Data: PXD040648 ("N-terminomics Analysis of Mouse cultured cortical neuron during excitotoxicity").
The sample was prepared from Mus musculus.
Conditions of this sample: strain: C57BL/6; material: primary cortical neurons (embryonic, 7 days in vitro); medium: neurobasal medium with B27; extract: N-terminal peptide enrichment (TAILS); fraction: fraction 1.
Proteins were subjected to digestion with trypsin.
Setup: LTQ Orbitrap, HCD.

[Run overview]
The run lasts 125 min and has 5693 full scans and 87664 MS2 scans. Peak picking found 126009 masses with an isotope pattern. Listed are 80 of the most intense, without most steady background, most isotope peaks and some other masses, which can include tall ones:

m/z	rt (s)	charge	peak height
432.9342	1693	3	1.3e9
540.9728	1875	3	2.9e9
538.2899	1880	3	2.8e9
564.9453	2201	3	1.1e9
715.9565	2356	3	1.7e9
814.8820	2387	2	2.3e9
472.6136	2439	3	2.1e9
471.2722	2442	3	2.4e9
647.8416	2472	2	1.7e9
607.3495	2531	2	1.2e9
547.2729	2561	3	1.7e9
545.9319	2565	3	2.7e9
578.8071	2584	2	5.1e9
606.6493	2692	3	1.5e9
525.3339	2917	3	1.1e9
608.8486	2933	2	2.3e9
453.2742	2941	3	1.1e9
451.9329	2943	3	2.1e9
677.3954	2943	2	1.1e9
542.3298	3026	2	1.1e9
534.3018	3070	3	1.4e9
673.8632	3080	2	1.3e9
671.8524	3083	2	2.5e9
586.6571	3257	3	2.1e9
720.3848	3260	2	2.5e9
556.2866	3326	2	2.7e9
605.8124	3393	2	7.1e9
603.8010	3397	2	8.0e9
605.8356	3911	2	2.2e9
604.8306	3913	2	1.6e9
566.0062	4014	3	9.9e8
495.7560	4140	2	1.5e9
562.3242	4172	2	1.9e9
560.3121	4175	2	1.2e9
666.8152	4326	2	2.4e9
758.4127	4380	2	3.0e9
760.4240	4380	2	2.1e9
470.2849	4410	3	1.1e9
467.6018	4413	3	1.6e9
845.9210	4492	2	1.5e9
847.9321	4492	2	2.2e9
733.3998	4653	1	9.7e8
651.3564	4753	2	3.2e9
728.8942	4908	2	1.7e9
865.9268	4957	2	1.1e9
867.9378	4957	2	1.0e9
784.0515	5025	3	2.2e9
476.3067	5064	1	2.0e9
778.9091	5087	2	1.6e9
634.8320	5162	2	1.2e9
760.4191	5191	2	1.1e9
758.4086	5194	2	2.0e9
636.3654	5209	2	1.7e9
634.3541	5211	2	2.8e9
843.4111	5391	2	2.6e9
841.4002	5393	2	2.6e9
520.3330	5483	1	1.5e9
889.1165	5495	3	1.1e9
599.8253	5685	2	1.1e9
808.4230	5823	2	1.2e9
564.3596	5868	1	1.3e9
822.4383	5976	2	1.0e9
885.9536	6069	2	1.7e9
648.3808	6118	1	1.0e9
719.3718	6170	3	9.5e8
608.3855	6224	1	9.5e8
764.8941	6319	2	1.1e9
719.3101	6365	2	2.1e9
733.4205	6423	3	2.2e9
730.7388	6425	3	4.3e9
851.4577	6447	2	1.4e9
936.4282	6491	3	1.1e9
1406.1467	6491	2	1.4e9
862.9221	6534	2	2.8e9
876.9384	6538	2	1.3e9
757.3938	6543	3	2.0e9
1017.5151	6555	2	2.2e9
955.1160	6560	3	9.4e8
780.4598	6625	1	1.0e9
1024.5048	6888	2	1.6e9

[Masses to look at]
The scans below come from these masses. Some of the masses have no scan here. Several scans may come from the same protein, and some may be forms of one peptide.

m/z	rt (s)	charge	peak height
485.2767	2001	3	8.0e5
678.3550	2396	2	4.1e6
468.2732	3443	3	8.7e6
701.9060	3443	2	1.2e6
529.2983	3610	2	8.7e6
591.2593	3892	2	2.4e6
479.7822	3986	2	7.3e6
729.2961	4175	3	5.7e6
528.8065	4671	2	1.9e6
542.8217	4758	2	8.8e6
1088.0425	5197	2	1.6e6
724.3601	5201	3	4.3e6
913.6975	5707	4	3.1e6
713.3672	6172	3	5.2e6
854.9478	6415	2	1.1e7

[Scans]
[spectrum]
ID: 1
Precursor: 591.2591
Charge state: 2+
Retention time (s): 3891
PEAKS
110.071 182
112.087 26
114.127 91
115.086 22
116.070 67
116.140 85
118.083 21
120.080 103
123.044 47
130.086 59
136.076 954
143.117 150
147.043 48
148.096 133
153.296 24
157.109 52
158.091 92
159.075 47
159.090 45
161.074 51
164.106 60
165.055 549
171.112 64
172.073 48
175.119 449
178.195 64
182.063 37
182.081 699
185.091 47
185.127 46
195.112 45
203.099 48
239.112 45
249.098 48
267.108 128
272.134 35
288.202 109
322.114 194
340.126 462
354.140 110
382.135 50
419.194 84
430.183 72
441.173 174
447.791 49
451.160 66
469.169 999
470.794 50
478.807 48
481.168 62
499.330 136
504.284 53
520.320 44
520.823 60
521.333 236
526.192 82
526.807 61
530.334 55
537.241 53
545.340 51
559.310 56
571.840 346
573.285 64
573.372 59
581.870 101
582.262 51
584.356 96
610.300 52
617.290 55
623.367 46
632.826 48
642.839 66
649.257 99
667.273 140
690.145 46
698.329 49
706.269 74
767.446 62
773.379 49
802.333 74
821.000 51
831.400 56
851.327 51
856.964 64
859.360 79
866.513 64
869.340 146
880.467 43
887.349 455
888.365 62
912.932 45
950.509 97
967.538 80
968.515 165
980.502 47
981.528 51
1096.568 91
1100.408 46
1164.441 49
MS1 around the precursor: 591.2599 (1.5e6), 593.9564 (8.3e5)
Top candidate: DSHEPTYGIY
Confidence in the match: moderate, 80%
Fragment assignments: 110.071 -> H immonium, 136.076 -> Y immonium, 182.081 -> y1, 322.114 -> b3-H2O, 340.126 -> b3, 354.140 -> internal SHE, 419.194 -> internal PTYG, 441.173 -> a4, 451.160 -> b4-H2O, 469.169 -> b4, 582.262 -> prec-H2O^2, 649.257 -> b6-H2O, 667.273 -> b6, 859.360 -> a8, 869.340 -> b8-H2O, 887.349 -> b8

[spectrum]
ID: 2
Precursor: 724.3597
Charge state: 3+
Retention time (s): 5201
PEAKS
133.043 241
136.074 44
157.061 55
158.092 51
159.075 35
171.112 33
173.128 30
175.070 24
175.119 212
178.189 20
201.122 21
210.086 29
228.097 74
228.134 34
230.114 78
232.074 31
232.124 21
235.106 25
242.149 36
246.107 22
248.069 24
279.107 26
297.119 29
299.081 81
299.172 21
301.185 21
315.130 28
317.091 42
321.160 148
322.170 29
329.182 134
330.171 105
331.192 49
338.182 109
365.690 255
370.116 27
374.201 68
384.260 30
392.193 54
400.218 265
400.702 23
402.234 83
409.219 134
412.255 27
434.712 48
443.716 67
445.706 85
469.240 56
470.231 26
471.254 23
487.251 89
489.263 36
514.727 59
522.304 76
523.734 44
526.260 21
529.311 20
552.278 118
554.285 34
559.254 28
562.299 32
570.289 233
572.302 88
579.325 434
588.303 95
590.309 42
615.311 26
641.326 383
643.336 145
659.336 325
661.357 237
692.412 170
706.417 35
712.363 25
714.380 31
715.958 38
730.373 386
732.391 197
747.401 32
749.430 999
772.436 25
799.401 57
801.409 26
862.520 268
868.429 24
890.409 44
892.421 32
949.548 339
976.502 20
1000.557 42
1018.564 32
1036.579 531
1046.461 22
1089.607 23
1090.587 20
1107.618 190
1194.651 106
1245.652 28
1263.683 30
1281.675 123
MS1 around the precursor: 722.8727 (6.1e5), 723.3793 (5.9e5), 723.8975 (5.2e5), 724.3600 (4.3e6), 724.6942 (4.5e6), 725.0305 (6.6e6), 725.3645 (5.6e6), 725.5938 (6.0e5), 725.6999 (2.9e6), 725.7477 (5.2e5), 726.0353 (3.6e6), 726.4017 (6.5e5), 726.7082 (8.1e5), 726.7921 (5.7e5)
Top candidate: [+28.0313]-SNVASTAAC[+57.0215]SSASSLGLGLAYR
Confidence in the match: strong, 90%
Fragment assignments: 133.043 -> C(cam) immonium, 136.074 -> Y immonium, 157.061 -> internal SS-H2O, 158.092 -> y1-NH3, 159.075 -> internal AS, 171.112 -> internal VA, 173.128 -> internal SL-CO, 175.070 -> internal SS, 175.119 -> y1, 201.122 -> internal SL, 228.097 -> internal SSA-H2O, 228.134 -> internal GLG, 230.114 -> b2, 232.074 -> internal AC[+57.0215], 235.106 -> internal AY, 242.149 -> internal GLA, 246.107 -> internal SSA, 248.069 -> internal C[+57.0215]S, 301.185 -> a3, 329.182 -> b3, 338.182 -> y2, 392.193 -> y3-NH3, 400.218 -> b4, 409.219 -> y3, 469.240 -> b5-H2O, 487.251 -> b5, 522.304 -> y4, 562.299 -> y5-NH3, 570.289 -> b6-H2O, 579.325 -> y5, 588.303 -> b6, 641.326 -> b7-H2O, 659.336 -> b7, 692.412 -> y6, 712.363 -> b8-H2O, 730.373 -> b8, 749.430 -> y7, 862.520 -> y8, 890.409 -> b9, 949.548 -> y9, 1018.564 -> y10-H2O, 1036.579 -> y10, 1046.461 -> b11-H2O, 1089.607 -> y11-H2O, 1090.587 -> y11-NH3, 1107.618 -> y11, 1194.651 -> y12, 1281.675 -> y13

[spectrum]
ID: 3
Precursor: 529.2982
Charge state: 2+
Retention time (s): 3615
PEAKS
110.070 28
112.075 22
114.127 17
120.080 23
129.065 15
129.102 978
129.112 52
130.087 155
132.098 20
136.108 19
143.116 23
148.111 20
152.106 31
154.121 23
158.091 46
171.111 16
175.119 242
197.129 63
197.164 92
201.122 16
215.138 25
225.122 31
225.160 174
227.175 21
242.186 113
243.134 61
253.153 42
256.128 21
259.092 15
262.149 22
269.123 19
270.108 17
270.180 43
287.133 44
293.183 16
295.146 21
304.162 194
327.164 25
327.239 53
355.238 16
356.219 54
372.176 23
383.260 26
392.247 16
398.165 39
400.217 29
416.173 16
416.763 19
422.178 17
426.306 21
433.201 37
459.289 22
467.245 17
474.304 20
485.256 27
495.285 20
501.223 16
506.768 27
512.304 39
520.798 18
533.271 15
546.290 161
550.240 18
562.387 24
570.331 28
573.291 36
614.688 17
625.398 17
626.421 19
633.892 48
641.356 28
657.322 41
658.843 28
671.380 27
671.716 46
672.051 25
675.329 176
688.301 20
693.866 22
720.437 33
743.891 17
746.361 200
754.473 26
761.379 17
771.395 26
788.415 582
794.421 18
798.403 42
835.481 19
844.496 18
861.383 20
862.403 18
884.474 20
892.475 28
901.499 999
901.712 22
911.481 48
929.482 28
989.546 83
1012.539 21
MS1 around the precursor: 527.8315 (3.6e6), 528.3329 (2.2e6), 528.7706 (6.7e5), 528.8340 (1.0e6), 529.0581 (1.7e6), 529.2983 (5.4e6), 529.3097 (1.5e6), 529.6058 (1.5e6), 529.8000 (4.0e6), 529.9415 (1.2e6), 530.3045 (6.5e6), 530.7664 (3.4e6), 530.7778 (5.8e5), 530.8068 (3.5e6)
Top candidate: [+28.0313]-QILELEER
Confidence in the match: strong, 90%
Fragment assignments: 129.102 -> a1, 129.112 -> R immonium, 158.091 -> y1-NH3, 175.119 -> y1, 215.138 -> internal LE-CO, 225.122 -> internal LE-H2O, 227.175 -> internal IL, 242.186 -> a2, 243.134 -> internal LE, 253.153 -> b2-NH3, 259.092 -> internal EE, 270.180 -> b2, 287.133 -> y2-NH3, 304.162 -> y2, 356.219 -> internal ILE, 372.176 -> internal ELE, 383.260 -> b3, 416.173 -> y3-NH3, 433.201 -> y3, 495.285 -> b4-NH3, 512.304 -> b4, 546.290 -> y4, 625.398 -> b5, 657.322 -> y5-H2O, 675.329 -> y5, 771.395 -> y6-NH3, 788.415 -> y6, 884.474 -> y7-NH3, 901.499 -> y7

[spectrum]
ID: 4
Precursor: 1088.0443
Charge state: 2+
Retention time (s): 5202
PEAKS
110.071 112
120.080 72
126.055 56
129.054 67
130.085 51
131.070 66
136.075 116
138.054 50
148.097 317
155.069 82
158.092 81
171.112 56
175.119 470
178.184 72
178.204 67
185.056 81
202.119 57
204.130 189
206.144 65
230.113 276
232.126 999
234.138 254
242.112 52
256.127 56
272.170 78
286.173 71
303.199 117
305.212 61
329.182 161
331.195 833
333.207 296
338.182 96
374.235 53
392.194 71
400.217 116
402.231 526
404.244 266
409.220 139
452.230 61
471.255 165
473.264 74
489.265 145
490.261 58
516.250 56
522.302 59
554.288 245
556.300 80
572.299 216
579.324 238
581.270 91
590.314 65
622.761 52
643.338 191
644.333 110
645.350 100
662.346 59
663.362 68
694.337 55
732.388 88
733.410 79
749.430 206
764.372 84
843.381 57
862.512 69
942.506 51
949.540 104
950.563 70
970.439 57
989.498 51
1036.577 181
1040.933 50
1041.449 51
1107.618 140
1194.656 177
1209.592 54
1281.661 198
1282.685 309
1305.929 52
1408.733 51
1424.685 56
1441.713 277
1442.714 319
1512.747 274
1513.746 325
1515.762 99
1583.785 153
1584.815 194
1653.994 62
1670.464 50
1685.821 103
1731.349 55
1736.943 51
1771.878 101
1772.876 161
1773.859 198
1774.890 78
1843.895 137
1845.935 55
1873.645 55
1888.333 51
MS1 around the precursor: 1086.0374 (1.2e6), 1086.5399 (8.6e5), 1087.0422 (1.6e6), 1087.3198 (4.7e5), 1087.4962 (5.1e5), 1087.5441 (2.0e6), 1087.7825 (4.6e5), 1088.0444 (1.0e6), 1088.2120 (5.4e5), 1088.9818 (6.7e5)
Against scan 2, this peptide measures about 4.02 Da heavier. Recurring here: that scan's y4, y5, y7, y8, y9, y10, y11 and y12. Moved by the same mass: scan 2's b2 to 234.138, b3 to 333.207, b4 to 404.244, b7 to 663.362.
Top candidate: [+32.0564]-SNVASTAAC[+57.0215]SSASSLGLGLAYR
Confidence in the match: strong, 90%
Fragment assignments: 136.075 -> Y immonium, 158.092 -> y1-NH3, 175.119 -> y1, 206.144 -> a2, 234.138 -> b2, 305.212 -> a3, 333.207 -> b3, 338.182 -> y2, 392.194 -> y3-NH3, 404.244 -> b4, 409.220 -> y3, 473.264 -> b5-H2O, 522.302 -> y4, 579.324 -> y5, 645.350 -> b7-H2O, 663.362 -> b7, 749.430 -> y7, 862.512 -> y8, 949.540 -> y9, 1036.577 -> y10, 1107.618 -> y11, 1194.656 -> y12, 1424.685 -> y14-NH3, 1441.713 -> y14, 1442.714 -> y14 M+1, 1512.747 -> y15, 1513.746 -> y15 M+1, 1583.785 -> y16, 1771.878 -> y18, 1772.876 -> y18 M+1

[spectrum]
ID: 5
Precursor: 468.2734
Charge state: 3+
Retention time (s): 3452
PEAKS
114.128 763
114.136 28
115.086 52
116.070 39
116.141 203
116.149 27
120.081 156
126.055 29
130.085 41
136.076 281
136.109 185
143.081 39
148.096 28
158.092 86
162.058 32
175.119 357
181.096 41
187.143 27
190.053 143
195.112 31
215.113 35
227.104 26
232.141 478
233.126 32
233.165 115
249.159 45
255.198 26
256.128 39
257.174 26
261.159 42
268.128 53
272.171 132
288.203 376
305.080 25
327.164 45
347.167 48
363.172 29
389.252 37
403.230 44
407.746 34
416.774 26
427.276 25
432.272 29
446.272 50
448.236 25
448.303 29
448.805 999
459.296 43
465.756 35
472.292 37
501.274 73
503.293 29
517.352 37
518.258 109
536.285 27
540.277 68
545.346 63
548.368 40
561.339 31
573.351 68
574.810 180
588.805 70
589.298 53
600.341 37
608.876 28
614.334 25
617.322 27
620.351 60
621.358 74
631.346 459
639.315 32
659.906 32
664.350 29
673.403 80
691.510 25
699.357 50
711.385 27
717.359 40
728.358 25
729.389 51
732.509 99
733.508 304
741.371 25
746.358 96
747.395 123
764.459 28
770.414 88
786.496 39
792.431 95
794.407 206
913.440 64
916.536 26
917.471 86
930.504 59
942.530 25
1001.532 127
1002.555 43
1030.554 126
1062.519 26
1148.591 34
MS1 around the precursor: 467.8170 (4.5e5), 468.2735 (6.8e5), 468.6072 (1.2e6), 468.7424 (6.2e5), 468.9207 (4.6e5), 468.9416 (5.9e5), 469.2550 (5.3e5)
Top candidate: [+28.0313]-LIFAGK[+28.0313]QLEDGR
Confidence in the match: strong, 90%
Fragment assignments: 114.128 -> a1, 120.081 -> F immonium, 158.092 -> y1-NH3, 175.119 -> y1, 215.113 -> y2-NH3, 232.141 -> y2, 347.167 -> y3, 465.756 -> y8^2, 501.274 -> y9^2, 574.810 -> y10^2, 589.298 -> y5, 631.346 -> y11^2, 717.359 -> y6, 930.504 -> y8, 1001.532 -> y9, 1148.591 -> y10

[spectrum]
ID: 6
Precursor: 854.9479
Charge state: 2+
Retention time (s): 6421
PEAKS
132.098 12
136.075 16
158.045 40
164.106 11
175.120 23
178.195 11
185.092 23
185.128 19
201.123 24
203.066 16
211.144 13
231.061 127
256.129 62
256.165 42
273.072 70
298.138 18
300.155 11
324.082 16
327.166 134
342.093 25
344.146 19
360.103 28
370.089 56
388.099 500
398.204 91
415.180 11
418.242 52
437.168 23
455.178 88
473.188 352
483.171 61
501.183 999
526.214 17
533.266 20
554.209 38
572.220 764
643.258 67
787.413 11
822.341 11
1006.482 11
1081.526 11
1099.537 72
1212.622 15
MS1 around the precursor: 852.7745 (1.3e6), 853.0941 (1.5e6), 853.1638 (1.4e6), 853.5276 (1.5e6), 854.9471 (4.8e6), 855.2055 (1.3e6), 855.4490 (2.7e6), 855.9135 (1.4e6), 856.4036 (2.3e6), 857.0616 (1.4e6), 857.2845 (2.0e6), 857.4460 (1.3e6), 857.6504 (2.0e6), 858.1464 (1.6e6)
Top candidate: [+42.0106]-AAAAAVIPPSGLDDGVSR
Confidence in the match: strong, 90%
Fragment assignments: 175.120 -> y1, 185.092 -> b2, 256.129 -> b3, 327.166 -> b4, 398.204 -> b5, 418.242 -> y4, 533.266 -> y5, 1081.526 -> y11-H2O, 1099.537 -> y11, 1212.622 -> y12

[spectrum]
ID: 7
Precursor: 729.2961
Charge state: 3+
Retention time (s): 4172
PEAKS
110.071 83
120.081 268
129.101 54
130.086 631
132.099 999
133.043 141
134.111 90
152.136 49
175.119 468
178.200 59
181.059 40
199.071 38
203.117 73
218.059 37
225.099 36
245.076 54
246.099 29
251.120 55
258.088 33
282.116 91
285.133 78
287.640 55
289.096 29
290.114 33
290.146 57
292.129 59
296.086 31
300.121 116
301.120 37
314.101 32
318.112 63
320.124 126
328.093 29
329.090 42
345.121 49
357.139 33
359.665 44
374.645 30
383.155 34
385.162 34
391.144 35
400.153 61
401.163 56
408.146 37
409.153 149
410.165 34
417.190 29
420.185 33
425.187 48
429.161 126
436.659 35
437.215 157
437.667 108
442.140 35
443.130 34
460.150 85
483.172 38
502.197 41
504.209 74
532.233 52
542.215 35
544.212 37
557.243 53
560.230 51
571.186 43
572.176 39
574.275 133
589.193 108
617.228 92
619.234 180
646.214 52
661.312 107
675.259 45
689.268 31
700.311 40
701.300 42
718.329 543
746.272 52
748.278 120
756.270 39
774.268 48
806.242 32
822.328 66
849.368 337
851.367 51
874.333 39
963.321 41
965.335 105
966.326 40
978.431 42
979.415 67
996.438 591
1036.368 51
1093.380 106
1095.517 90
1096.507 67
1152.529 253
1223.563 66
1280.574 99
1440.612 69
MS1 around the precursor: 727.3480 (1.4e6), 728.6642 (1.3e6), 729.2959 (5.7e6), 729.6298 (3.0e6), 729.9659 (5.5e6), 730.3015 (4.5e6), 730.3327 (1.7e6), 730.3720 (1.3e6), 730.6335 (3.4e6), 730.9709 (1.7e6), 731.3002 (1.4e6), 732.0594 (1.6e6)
Top candidate: [+28.0313]-EC[+57.0215]PSDEC[+57.0215]GAGVFMGSHFDR
Confidence in the match: strong, 90%
Fragment assignments: 110.071 -> H immonium, 120.081 -> F immonium, 130.086 -> a1, 133.043 -> C(cam) immonium, 175.119 -> y1, 218.059 -> internal C[+57.0215]G, 225.099 -> internal SH, 245.076 -> internal DE, 285.133 -> internal HF, 287.640 -> y4^2, 289.096 -> internal C[+57.0215]GA, 290.114 -> a2, 290.146 -> y2, 300.121 -> internal PSD, 318.112 -> b2, 345.121 -> internal C[+57.0215]PS, 359.665 -> y6^2, 420.185 -> y3-NH3, 425.187 -> y7^2, 429.161 -> internal PSDE, 437.215 -> y3, 460.150 -> internal C[+57.0215]PSD, 502.197 -> b4, 557.243 -> y4-NH3, 574.275 -> y4, 589.193 -> internal PSDEC[+57.0215], 617.228 -> b5, 646.214 -> internal PSDEC[+57.0215]G, 661.312 -> y5, 700.311 -> y6-H2O, 701.300 -> y6-NH3, 718.329 -> y6, 746.272 -> b6, 849.368 -> y7, 963.321 -> b8, 978.431 -> y8-H2O, 979.415 -> y8-NH3, 996.438 -> y8, 1095.517 -> y9, 1152.529 -> y10, 1223.563 -> y11, 1280.574 -> y12, 1440.612 -> y13

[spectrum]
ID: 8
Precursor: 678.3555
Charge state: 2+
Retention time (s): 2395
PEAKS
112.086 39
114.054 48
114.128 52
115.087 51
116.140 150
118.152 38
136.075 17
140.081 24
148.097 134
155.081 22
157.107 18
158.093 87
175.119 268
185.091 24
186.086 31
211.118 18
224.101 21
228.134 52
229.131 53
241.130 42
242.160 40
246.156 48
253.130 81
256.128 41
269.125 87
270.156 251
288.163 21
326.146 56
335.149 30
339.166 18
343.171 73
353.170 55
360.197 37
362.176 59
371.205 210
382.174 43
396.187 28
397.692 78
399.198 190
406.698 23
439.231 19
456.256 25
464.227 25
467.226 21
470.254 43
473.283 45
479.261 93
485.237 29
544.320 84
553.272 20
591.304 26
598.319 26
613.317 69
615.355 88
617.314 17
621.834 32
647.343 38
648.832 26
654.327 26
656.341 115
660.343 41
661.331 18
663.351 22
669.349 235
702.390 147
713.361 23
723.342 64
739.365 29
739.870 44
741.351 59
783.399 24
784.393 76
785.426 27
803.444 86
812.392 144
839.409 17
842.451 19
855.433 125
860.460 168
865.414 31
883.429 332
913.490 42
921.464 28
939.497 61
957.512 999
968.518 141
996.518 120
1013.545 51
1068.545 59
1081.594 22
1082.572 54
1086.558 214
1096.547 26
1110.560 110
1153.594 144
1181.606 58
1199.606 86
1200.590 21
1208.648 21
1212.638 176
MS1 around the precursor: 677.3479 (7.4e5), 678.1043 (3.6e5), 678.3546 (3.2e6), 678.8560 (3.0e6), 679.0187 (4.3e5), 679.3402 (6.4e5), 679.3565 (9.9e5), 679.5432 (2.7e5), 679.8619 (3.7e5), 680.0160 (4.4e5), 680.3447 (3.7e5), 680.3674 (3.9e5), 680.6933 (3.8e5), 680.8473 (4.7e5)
Top candidate: [+42.0106]-AREPGTSAALNAR
Confidence in the match: very strong, 99%
Fragment assignments: 112.086 -> R-NH3 immonium, 114.054 -> b1, 155.081 -> internal PG, 157.107 -> y1-H2O, 158.093 -> y1-NH3, 175.119 -> y1, 186.086 -> internal NA, 228.134 -> internal LN, 229.131 -> y2-NH3, 242.160 -> a2, 246.156 -> y2, 253.130 -> b2-NH3, 256.128 -> internal PGT, 270.156 -> b2, 343.171 -> y3-NH3, 360.197 -> y3, 362.176 -> b7-H2O^2, 371.205 -> a3, 382.174 -> b3-NH3, 397.692 -> b8-H2O^2, 399.198 -> b3, 406.698 -> b8^2, 456.256 -> y4-NH3, 470.254 -> y10-H2O^2, 473.283 -> y4, 479.261 -> y10^2, 485.237 -> internal PGTSAA, 544.320 -> y5, 553.272 -> b5, 591.304 -> b12^2, 613.317 -> y12-NH3^2, 615.355 -> y6, 621.834 -> y12^2, 654.327 -> b6, 669.349 -> prec-H2O^2, 702.390 -> y7, 713.361 -> a7, 723.342 -> b7-H2O, 741.351 -> b7, 784.393 -> a8, 785.426 -> y8-H2O, 803.444 -> y8, 812.392 -> b8, 842.451 -> y9-H2O, 855.433 -> a9, 860.460 -> y9, 865.414 -> b9-H2O, 883.429 -> b9, 939.497 -> y10-H2O, 957.512 -> y10, 968.518 -> a10, 996.518 -> b10, 1068.545 -> y11-H2O, 1086.558 -> y11, 1110.560 -> b11, 1153.594 -> a12, 1181.606 -> b12

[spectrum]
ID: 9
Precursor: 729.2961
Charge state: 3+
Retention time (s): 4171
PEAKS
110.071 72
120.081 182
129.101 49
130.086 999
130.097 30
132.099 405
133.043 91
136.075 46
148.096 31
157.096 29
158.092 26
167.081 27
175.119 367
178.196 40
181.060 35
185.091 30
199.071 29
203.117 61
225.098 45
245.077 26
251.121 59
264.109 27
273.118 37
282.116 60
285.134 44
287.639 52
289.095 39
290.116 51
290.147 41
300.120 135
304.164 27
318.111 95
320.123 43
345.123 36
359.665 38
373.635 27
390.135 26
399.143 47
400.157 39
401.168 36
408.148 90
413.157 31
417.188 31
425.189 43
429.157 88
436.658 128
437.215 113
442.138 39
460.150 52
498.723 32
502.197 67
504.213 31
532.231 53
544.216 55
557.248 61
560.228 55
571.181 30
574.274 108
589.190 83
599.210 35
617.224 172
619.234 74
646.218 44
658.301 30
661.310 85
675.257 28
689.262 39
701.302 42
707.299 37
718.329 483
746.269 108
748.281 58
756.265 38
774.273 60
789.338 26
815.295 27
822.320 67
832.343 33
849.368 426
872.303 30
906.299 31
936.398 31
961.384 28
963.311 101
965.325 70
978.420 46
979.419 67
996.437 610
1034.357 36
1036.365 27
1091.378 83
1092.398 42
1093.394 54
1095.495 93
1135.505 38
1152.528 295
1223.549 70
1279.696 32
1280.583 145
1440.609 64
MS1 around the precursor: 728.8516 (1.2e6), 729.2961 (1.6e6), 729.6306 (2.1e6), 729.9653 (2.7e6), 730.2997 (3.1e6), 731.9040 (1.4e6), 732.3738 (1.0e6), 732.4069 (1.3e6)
The same precursor as scan 7 and at about the same time. Shared peaks include scan 7's y6^2, y7, y7^2, y8, y9, y10, y12 and y13.
Top candidate: [+28.0313]-EC[+57.0215]PSDEC[+57.0215]GAGVFMGSHFDR
Confidence in the match: strong, 90%
Fragment assignments: 110.071 -> H immonium, 120.081 -> F immonium, 129.101 -> internal GV-CO, 130.086 -> a1, 133.043 -> C(cam) immonium, 157.096 -> internal GV, 158.092 -> y1-NH3, 167.081 -> internal PS-H2O, 175.119 -> y1, 185.091 -> internal PS, 225.098 -> internal SH, 245.077 -> internal DE, 273.118 -> y2-NH3, 285.134 -> internal HF, 287.639 -> y4^2, 289.095 -> internal C[+57.0215]GA, 290.116 -> a2, 290.147 -> y2, 300.120 -> internal PSD, 304.164 -> internal GVF, 318.111 -> b2, 345.123 -> internal C[+57.0215]PS, 359.665 -> y6^2, 413.157 -> internal MGSH, 425.189 -> y7^2, 437.215 -> y3, 460.150 -> internal C[+57.0215]PSD, 498.723 -> y8^2, 502.197 -> b4, 557.248 -> y4-NH3, 574.274 -> y4, 589.190 -> internal PSDEC[+57.0215], 599.210 -> b5-H2O, 617.224 -> b5, 646.218 -> internal PSDEC[+57.0215]G, 661.310 -> y5, 701.302 -> y6-NH3, 718.329 -> y6, 746.269 -> b6, 832.343 -> y7-NH3, 849.368 -> y7, 906.299 -> b7, 963.311 -> b8, 978.420 -> y8-H2O, 979.419 -> y8-NH3, 996.437 -> y8, 1034.357 -> b9, 1091.378 -> b10, 1095.495 -> y9, 1135.505 -> y10-NH3, 1152.528 -> y10, 1280.583 -> y12, 1440.609 -> y13

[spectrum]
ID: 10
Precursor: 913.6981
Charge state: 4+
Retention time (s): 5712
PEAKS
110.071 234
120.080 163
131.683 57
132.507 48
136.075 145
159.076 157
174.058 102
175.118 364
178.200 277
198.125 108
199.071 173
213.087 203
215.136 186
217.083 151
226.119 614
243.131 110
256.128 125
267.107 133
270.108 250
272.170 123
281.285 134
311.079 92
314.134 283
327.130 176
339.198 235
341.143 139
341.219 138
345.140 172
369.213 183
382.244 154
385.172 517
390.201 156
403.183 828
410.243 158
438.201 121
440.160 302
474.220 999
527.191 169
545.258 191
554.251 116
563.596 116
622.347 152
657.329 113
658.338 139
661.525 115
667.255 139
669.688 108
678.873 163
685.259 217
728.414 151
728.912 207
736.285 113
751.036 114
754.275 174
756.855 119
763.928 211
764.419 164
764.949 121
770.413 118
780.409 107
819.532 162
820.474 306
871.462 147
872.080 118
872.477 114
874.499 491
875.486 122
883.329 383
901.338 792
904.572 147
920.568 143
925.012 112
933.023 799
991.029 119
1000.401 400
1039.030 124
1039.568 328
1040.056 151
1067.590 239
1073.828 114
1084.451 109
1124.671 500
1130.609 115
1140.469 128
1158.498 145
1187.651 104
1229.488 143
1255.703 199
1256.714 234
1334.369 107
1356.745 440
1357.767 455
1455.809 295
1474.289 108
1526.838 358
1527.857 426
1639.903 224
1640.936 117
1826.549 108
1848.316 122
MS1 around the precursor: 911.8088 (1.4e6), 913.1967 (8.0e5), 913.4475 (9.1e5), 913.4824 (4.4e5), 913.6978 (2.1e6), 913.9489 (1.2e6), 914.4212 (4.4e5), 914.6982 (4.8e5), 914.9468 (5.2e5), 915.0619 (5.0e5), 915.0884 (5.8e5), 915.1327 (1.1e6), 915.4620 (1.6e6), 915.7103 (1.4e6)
Top candidate: [+28.0313]-M[+15.9949]EHSGTSEVTGADTAGPDPQLAVTMGFTGFGK[+28.0313]K[+28.0313]AR
Confidence in the match: weak, 40%
Fragment assignments: 110.071 -> H immonium, 120.080 -> F immonium, 175.118 -> y1, 226.119 -> internal AGP, 270.108 -> internal GPD, 341.143 -> internal DPQ, 345.140 -> internal TGAD, 438.201 -> internal PDPQ, 622.347 -> y17^3, 678.873 -> y12^2, 728.414 -> y13^2, 728.912 -> y13^2 M+1, 763.928 -> y14^2, 819.532 -> y7, 820.474 -> y15^2, 875.486 -> y16-H2O^2, 920.568 -> y8, 933.023 -> y17^2, 1067.590 -> y20^2, 1124.671 -> y10, 1255.703 -> y11, 1256.714 -> y11 M+1, 1356.745 -> y12, 1455.809 -> y13, 1526.838 -> y14, 1639.903 -> y15

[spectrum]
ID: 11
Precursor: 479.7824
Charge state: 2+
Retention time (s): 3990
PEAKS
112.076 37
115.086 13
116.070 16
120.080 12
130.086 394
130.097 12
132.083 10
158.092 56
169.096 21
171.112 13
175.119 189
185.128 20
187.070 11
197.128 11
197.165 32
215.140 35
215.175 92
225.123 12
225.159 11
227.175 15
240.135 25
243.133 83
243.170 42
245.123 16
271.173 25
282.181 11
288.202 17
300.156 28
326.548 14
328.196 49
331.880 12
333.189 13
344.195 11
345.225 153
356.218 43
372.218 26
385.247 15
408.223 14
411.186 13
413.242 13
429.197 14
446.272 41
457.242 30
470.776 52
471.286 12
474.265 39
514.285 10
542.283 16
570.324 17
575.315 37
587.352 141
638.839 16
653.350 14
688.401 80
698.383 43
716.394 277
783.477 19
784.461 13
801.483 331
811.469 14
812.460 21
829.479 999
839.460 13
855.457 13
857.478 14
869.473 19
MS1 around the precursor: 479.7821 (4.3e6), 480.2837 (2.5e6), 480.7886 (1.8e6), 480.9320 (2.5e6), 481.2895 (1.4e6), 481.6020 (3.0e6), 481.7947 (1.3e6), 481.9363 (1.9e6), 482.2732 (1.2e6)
Top candidate: [+28.0313]-TIEIEGLR
Confidence in the match: strong, 90%
Fragment assignments: 130.086 -> b1, 158.092 -> y1-NH3, 171.112 -> internal GL, 175.119 -> y1, 187.070 -> internal EG, 215.140 -> internal IE-CO, 215.175 -> a2, 225.123 -> internal IE-H2O, 225.159 -> b2-H2O, 243.133 -> internal IE, 243.170 -> b2, 288.202 -> y2, 300.156 -> internal IEG, 328.196 -> y3-NH3, 345.225 -> y3, 356.218 -> internal IEI, 413.242 -> internal IEGL, 429.197 -> internal EIEG, 457.242 -> y4-NH3, 470.776 -> prec-H2O^2, 474.265 -> y4, 570.324 -> y5-NH3, 587.352 -> y5, 653.350 -> b6-H2O, 698.383 -> y6-H2O, 716.394 -> y6, 811.469 -> y7-H2O, 812.460 -> y7-NH3, 829.479 -> y7

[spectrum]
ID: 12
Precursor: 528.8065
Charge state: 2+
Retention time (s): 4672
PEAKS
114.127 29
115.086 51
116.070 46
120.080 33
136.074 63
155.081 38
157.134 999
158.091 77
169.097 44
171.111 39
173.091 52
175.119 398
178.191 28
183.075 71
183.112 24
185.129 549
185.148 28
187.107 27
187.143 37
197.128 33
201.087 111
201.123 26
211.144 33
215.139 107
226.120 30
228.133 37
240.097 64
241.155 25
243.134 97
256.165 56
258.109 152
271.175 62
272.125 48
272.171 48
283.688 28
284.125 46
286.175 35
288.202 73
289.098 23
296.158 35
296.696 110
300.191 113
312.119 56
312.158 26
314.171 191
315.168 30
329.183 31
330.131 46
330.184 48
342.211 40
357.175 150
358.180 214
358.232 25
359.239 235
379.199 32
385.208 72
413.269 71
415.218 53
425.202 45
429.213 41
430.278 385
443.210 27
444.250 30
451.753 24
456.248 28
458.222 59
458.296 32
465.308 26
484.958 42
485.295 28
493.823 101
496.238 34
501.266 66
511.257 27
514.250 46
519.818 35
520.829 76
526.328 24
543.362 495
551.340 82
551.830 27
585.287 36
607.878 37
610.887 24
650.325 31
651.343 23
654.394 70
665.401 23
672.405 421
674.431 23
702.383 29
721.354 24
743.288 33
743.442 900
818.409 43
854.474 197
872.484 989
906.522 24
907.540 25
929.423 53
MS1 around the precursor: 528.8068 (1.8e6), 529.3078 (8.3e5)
Top candidate: ALEAELAALR
Confidence in the match: very strong, 99%
Fragment assignments: 157.134 -> a2, 158.091 -> y1-NH3, 173.091 -> internal EA-CO, 175.119 -> y1, 183.075 -> internal EA-H2O, 185.129 -> b2, 201.087 -> internal EA, 215.139 -> internal LE-CO, 243.134 -> internal LE, 256.165 -> internal LAA, 271.175 -> y2-NH3, 286.175 -> a3, 288.202 -> y2, 296.158 -> b3-H2O, 312.119 -> internal EAE-H2O, 314.171 -> b3, 330.131 -> internal EAE, 342.211 -> y3-NH3, 359.239 -> y3, 385.208 -> b4, 430.278 -> y4, 496.238 -> b5-H2O, 514.250 -> b5, 543.362 -> y5, 654.394 -> y6-H2O, 672.405 -> y6, 743.442 -> y7, 854.474 -> y8-H2O, 872.484 -> y8

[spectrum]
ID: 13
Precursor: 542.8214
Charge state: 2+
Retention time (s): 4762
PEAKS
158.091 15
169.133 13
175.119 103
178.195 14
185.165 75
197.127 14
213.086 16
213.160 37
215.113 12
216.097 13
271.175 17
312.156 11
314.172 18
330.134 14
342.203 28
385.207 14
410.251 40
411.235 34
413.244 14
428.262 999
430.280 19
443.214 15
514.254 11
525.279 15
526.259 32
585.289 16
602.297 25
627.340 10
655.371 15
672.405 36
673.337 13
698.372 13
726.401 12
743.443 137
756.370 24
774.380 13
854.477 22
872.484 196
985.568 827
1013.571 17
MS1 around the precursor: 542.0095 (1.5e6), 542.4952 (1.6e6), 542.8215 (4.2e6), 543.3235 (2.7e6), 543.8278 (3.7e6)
Against scan 12, this peptide measures about 28.03 Da heavier. The peaks in common include that scan's y1, y4, y6, y7 and y8. Moved by the same mass: that scan's b2 to 213.160, b3 to 342.203, b4 to 413.244.
Top candidate: [+28.0313]-ALEAELAALR
Confidence in the match: strong, 90%
Fragment assignments: 158.091 -> y1-NH3, 175.119 -> y1, 185.165 -> a2, 213.160 -> b2, 271.175 -> y2-NH3, 314.172 -> internal LEA, 342.203 -> b3, 385.207 -> internal AELA, 413.244 -> b4, 430.280 -> y4, 443.214 -> internal LEAE, 655.371 -> b6, 672.405 -> y6, 726.401 -> b7, 743.443 -> y7, 854.477 -> y8-H2O, 872.484 -> y8, 985.568 -> y9

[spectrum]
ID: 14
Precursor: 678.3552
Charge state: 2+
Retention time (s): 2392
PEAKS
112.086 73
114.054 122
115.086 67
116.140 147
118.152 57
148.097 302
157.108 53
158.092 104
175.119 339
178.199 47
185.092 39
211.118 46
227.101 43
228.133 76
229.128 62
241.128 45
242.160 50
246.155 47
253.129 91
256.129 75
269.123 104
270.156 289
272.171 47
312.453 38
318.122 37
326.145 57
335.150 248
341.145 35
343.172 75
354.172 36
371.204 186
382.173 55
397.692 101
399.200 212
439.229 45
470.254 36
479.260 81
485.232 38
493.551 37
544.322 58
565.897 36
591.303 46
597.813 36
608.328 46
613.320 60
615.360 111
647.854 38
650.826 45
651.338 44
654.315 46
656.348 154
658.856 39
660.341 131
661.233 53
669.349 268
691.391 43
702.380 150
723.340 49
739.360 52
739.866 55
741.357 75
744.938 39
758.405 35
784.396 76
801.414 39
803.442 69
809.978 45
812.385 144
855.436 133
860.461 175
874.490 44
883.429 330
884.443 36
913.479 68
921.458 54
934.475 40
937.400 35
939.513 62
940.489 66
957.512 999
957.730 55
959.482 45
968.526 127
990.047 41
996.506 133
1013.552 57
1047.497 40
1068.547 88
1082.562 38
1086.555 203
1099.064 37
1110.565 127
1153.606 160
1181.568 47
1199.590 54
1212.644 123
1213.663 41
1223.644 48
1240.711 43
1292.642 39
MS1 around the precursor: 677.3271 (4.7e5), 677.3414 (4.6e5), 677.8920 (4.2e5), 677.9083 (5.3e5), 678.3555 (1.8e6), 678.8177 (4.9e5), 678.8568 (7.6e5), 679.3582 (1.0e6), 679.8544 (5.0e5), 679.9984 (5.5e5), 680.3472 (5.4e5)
Same precursor as scan 8 and at about the same time. Shared peaks include scan 8's y5, y6, y7, y8, y9, y10, y10^2 and y11.
Top candidate: [+42.0106]-AREPGTSAALNAR
Confidence in the match: very strong, 99%
Fragment assignments: 112.086 -> R-NH3 immonium, 114.054 -> b1, 157.108 -> y1-H2O, 158.092 -> y1-NH3, 175.119 -> y1, 227.101 -> internal EP, 228.133 -> internal LN, 229.128 -> y2-NH3, 242.160 -> a2, 246.155 -> y2, 253.129 -> b2-NH3, 256.129 -> internal PGT, 270.156 -> b2, 343.172 -> y3-NH3, 371.204 -> a3, 382.173 -> b3-NH3, 397.692 -> b8-H2O^2, 399.200 -> b3, 470.254 -> y10-H2O^2, 479.260 -> y10^2, 544.322 -> y5, 591.303 -> b12^2, 613.320 -> y12-NH3^2, 615.360 -> y6, 654.315 -> b6, 669.349 -> prec-H2O^2, 702.380 -> y7, 723.340 -> b7-H2O, 741.357 -> b7, 784.396 -> a8, 803.442 -> y8, 812.385 -> b8, 855.436 -> a9, 860.461 -> y9, 883.429 -> b9, 939.513 -> y10-H2O, 940.489 -> y10-NH3, 957.512 -> y10, 996.506 -> b10, 1068.547 -> y11-H2O, 1082.562 -> a11, 1086.555 -> y11, 1110.565 -> b11, 1181.568 -> b12

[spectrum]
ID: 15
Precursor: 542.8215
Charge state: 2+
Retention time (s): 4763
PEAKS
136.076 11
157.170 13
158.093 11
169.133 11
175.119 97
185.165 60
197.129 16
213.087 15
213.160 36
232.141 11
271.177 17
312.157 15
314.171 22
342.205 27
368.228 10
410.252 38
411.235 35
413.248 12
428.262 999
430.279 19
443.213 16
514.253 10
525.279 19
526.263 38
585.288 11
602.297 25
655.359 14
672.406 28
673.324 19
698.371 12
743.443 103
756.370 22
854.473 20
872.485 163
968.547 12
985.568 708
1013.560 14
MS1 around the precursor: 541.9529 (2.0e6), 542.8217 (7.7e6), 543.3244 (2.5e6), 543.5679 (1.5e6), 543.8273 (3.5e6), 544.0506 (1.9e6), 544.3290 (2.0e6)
The same precursor as scan 13 and at about the same time. Recurring here: scan 13's b3, b6, y1, y4, y6, y7, y8 and y9.
Top candidate: [+28.0313]-ALEAELAALR
Confidence in the match: strong, 90%
Fragment assignments: 158.093 -> y1-NH3, 175.119 -> y1, 185.165 -> a2, 213.160 -> b2, 271.177 -> y2-NH3, 314.171 -> internal LEA, 342.205 -> b3, 413.248 -> y4-NH3, 430.279 -> y4, 443.213 -> internal LEAE, 655.359 -> b6, 672.406 -> y6, 743.443 -> y7, 854.473 -> y8-H2O, 872.485 -> y8, 968.547 -> y9-NH3, 985.568 -> y9

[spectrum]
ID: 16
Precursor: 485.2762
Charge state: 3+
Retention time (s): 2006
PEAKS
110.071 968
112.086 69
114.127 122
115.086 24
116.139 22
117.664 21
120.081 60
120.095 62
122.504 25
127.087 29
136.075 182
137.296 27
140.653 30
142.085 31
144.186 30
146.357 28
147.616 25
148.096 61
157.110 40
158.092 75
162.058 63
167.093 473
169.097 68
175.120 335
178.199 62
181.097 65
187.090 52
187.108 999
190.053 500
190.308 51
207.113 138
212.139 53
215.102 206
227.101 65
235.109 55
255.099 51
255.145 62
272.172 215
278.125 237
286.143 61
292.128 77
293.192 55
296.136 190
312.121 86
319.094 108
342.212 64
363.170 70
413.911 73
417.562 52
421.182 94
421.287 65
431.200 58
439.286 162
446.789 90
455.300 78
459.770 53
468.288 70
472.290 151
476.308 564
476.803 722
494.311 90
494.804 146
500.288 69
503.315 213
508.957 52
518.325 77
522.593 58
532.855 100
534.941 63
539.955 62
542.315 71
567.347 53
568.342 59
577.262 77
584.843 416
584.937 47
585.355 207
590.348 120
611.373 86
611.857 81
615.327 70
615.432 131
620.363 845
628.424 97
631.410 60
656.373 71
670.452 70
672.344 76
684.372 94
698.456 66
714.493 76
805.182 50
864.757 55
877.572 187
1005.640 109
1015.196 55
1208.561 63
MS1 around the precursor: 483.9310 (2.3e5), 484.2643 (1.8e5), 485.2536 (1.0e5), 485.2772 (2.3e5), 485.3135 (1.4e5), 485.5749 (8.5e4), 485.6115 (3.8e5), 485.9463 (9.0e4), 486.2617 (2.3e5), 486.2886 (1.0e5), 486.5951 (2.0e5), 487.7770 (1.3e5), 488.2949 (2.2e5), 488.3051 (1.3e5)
Top candidate: DVAYQYVK[+28.0313]K[+28.0313]GAR
Confidence in the match: strong, 85%
Fragment assignments: 112.086 -> R-NH3 immonium, 136.075 -> Y immonium, 157.110 -> y1-H2O, 158.092 -> y1-NH3, 175.120 -> y1, 187.108 -> a2, 215.102 -> b2, 286.143 -> b3, 363.170 -> internal AYQ, 413.911 -> y10^3, 431.200 -> b4-H2O, 439.286 -> y7^2, 494.804 -> y8-NH3^2, 503.315 -> y8^2, 577.262 -> b5, 584.843 -> y9^2, 611.857 -> y10-NH3^2, 615.432 -> y5, 620.363 -> y10^2, 714.493 -> y6, 877.572 -> y7, 1005.640 -> y8

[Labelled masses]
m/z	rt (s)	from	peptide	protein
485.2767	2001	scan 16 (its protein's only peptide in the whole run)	DVAYQYVK[+28.0313]K[+28.0313]GAR	Ssbp1 (rests on one peptide)
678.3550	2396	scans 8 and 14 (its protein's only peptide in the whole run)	[+42.0106]-AREPGTSAALNAR	Zkscan4 (rests on one peptide)
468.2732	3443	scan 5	[+28.0313]-LIFAGK[+28.0313]QLEDGR	Rps27a (or a close relative)
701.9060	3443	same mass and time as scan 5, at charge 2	[+28.0313]-LIFAGK[+28.0313]QLEDGR	Rps27a (or a close relative)
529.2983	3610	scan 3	[+28.0313]-QILELEER	Ina
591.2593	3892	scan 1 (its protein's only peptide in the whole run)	DSHEPTYGIY (uncertain)	Mrpl38, if the peptide is right (rests on one peptide)
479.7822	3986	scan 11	[+28.0313]-TIEIEGLR	Ina
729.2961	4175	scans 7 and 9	[+28.0313]-EC[+57.0215]PSDEC[+57.0215]GAGVFMGSHFDR	Rps27a
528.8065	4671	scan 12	ALEAELAALR	Ina
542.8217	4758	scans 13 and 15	[+28.0313]-ALEAELAALR	Ina
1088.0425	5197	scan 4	[+32.0564]-SNVASTAAC[+57.0215]SSASSLGLGLAYR	Ina
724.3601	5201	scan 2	[+28.0313]-SNVASTAAC[+57.0215]SSASSLGLGLAYR	Ina
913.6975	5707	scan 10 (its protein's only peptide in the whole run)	[+28.0313]-M[+15.9949]EHSGTSEVTGADTAGPDPQLAVTMGFTGFGK[+28.0313]K[+28.0313]AR (only a guess)	Wdr70, if the peptide is right (rests on one peptide)
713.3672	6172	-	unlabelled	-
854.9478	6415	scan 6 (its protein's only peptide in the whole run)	[+42.0106]-AAAAAVIPPSGLDDGVSR	Ift57 (rests on one peptide)

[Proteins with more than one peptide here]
- Scans 2, 3, 4, 11, 12, 13 and 15: 4 peptides of Alpha-internexin (Ina, P46660). These scans cover residues 46-67, 121-130, 323-330 and 339-346 of its 501 residues.
- Scans 5, 7 and 9: 2 peptides of Ubiquitin-ribosomal protein eS31 fusion protein (Rps27a, P62983). These scans cover residues 43-54 and 120-138 of its 156 residues. 1 of the peptides could also come from a close relative.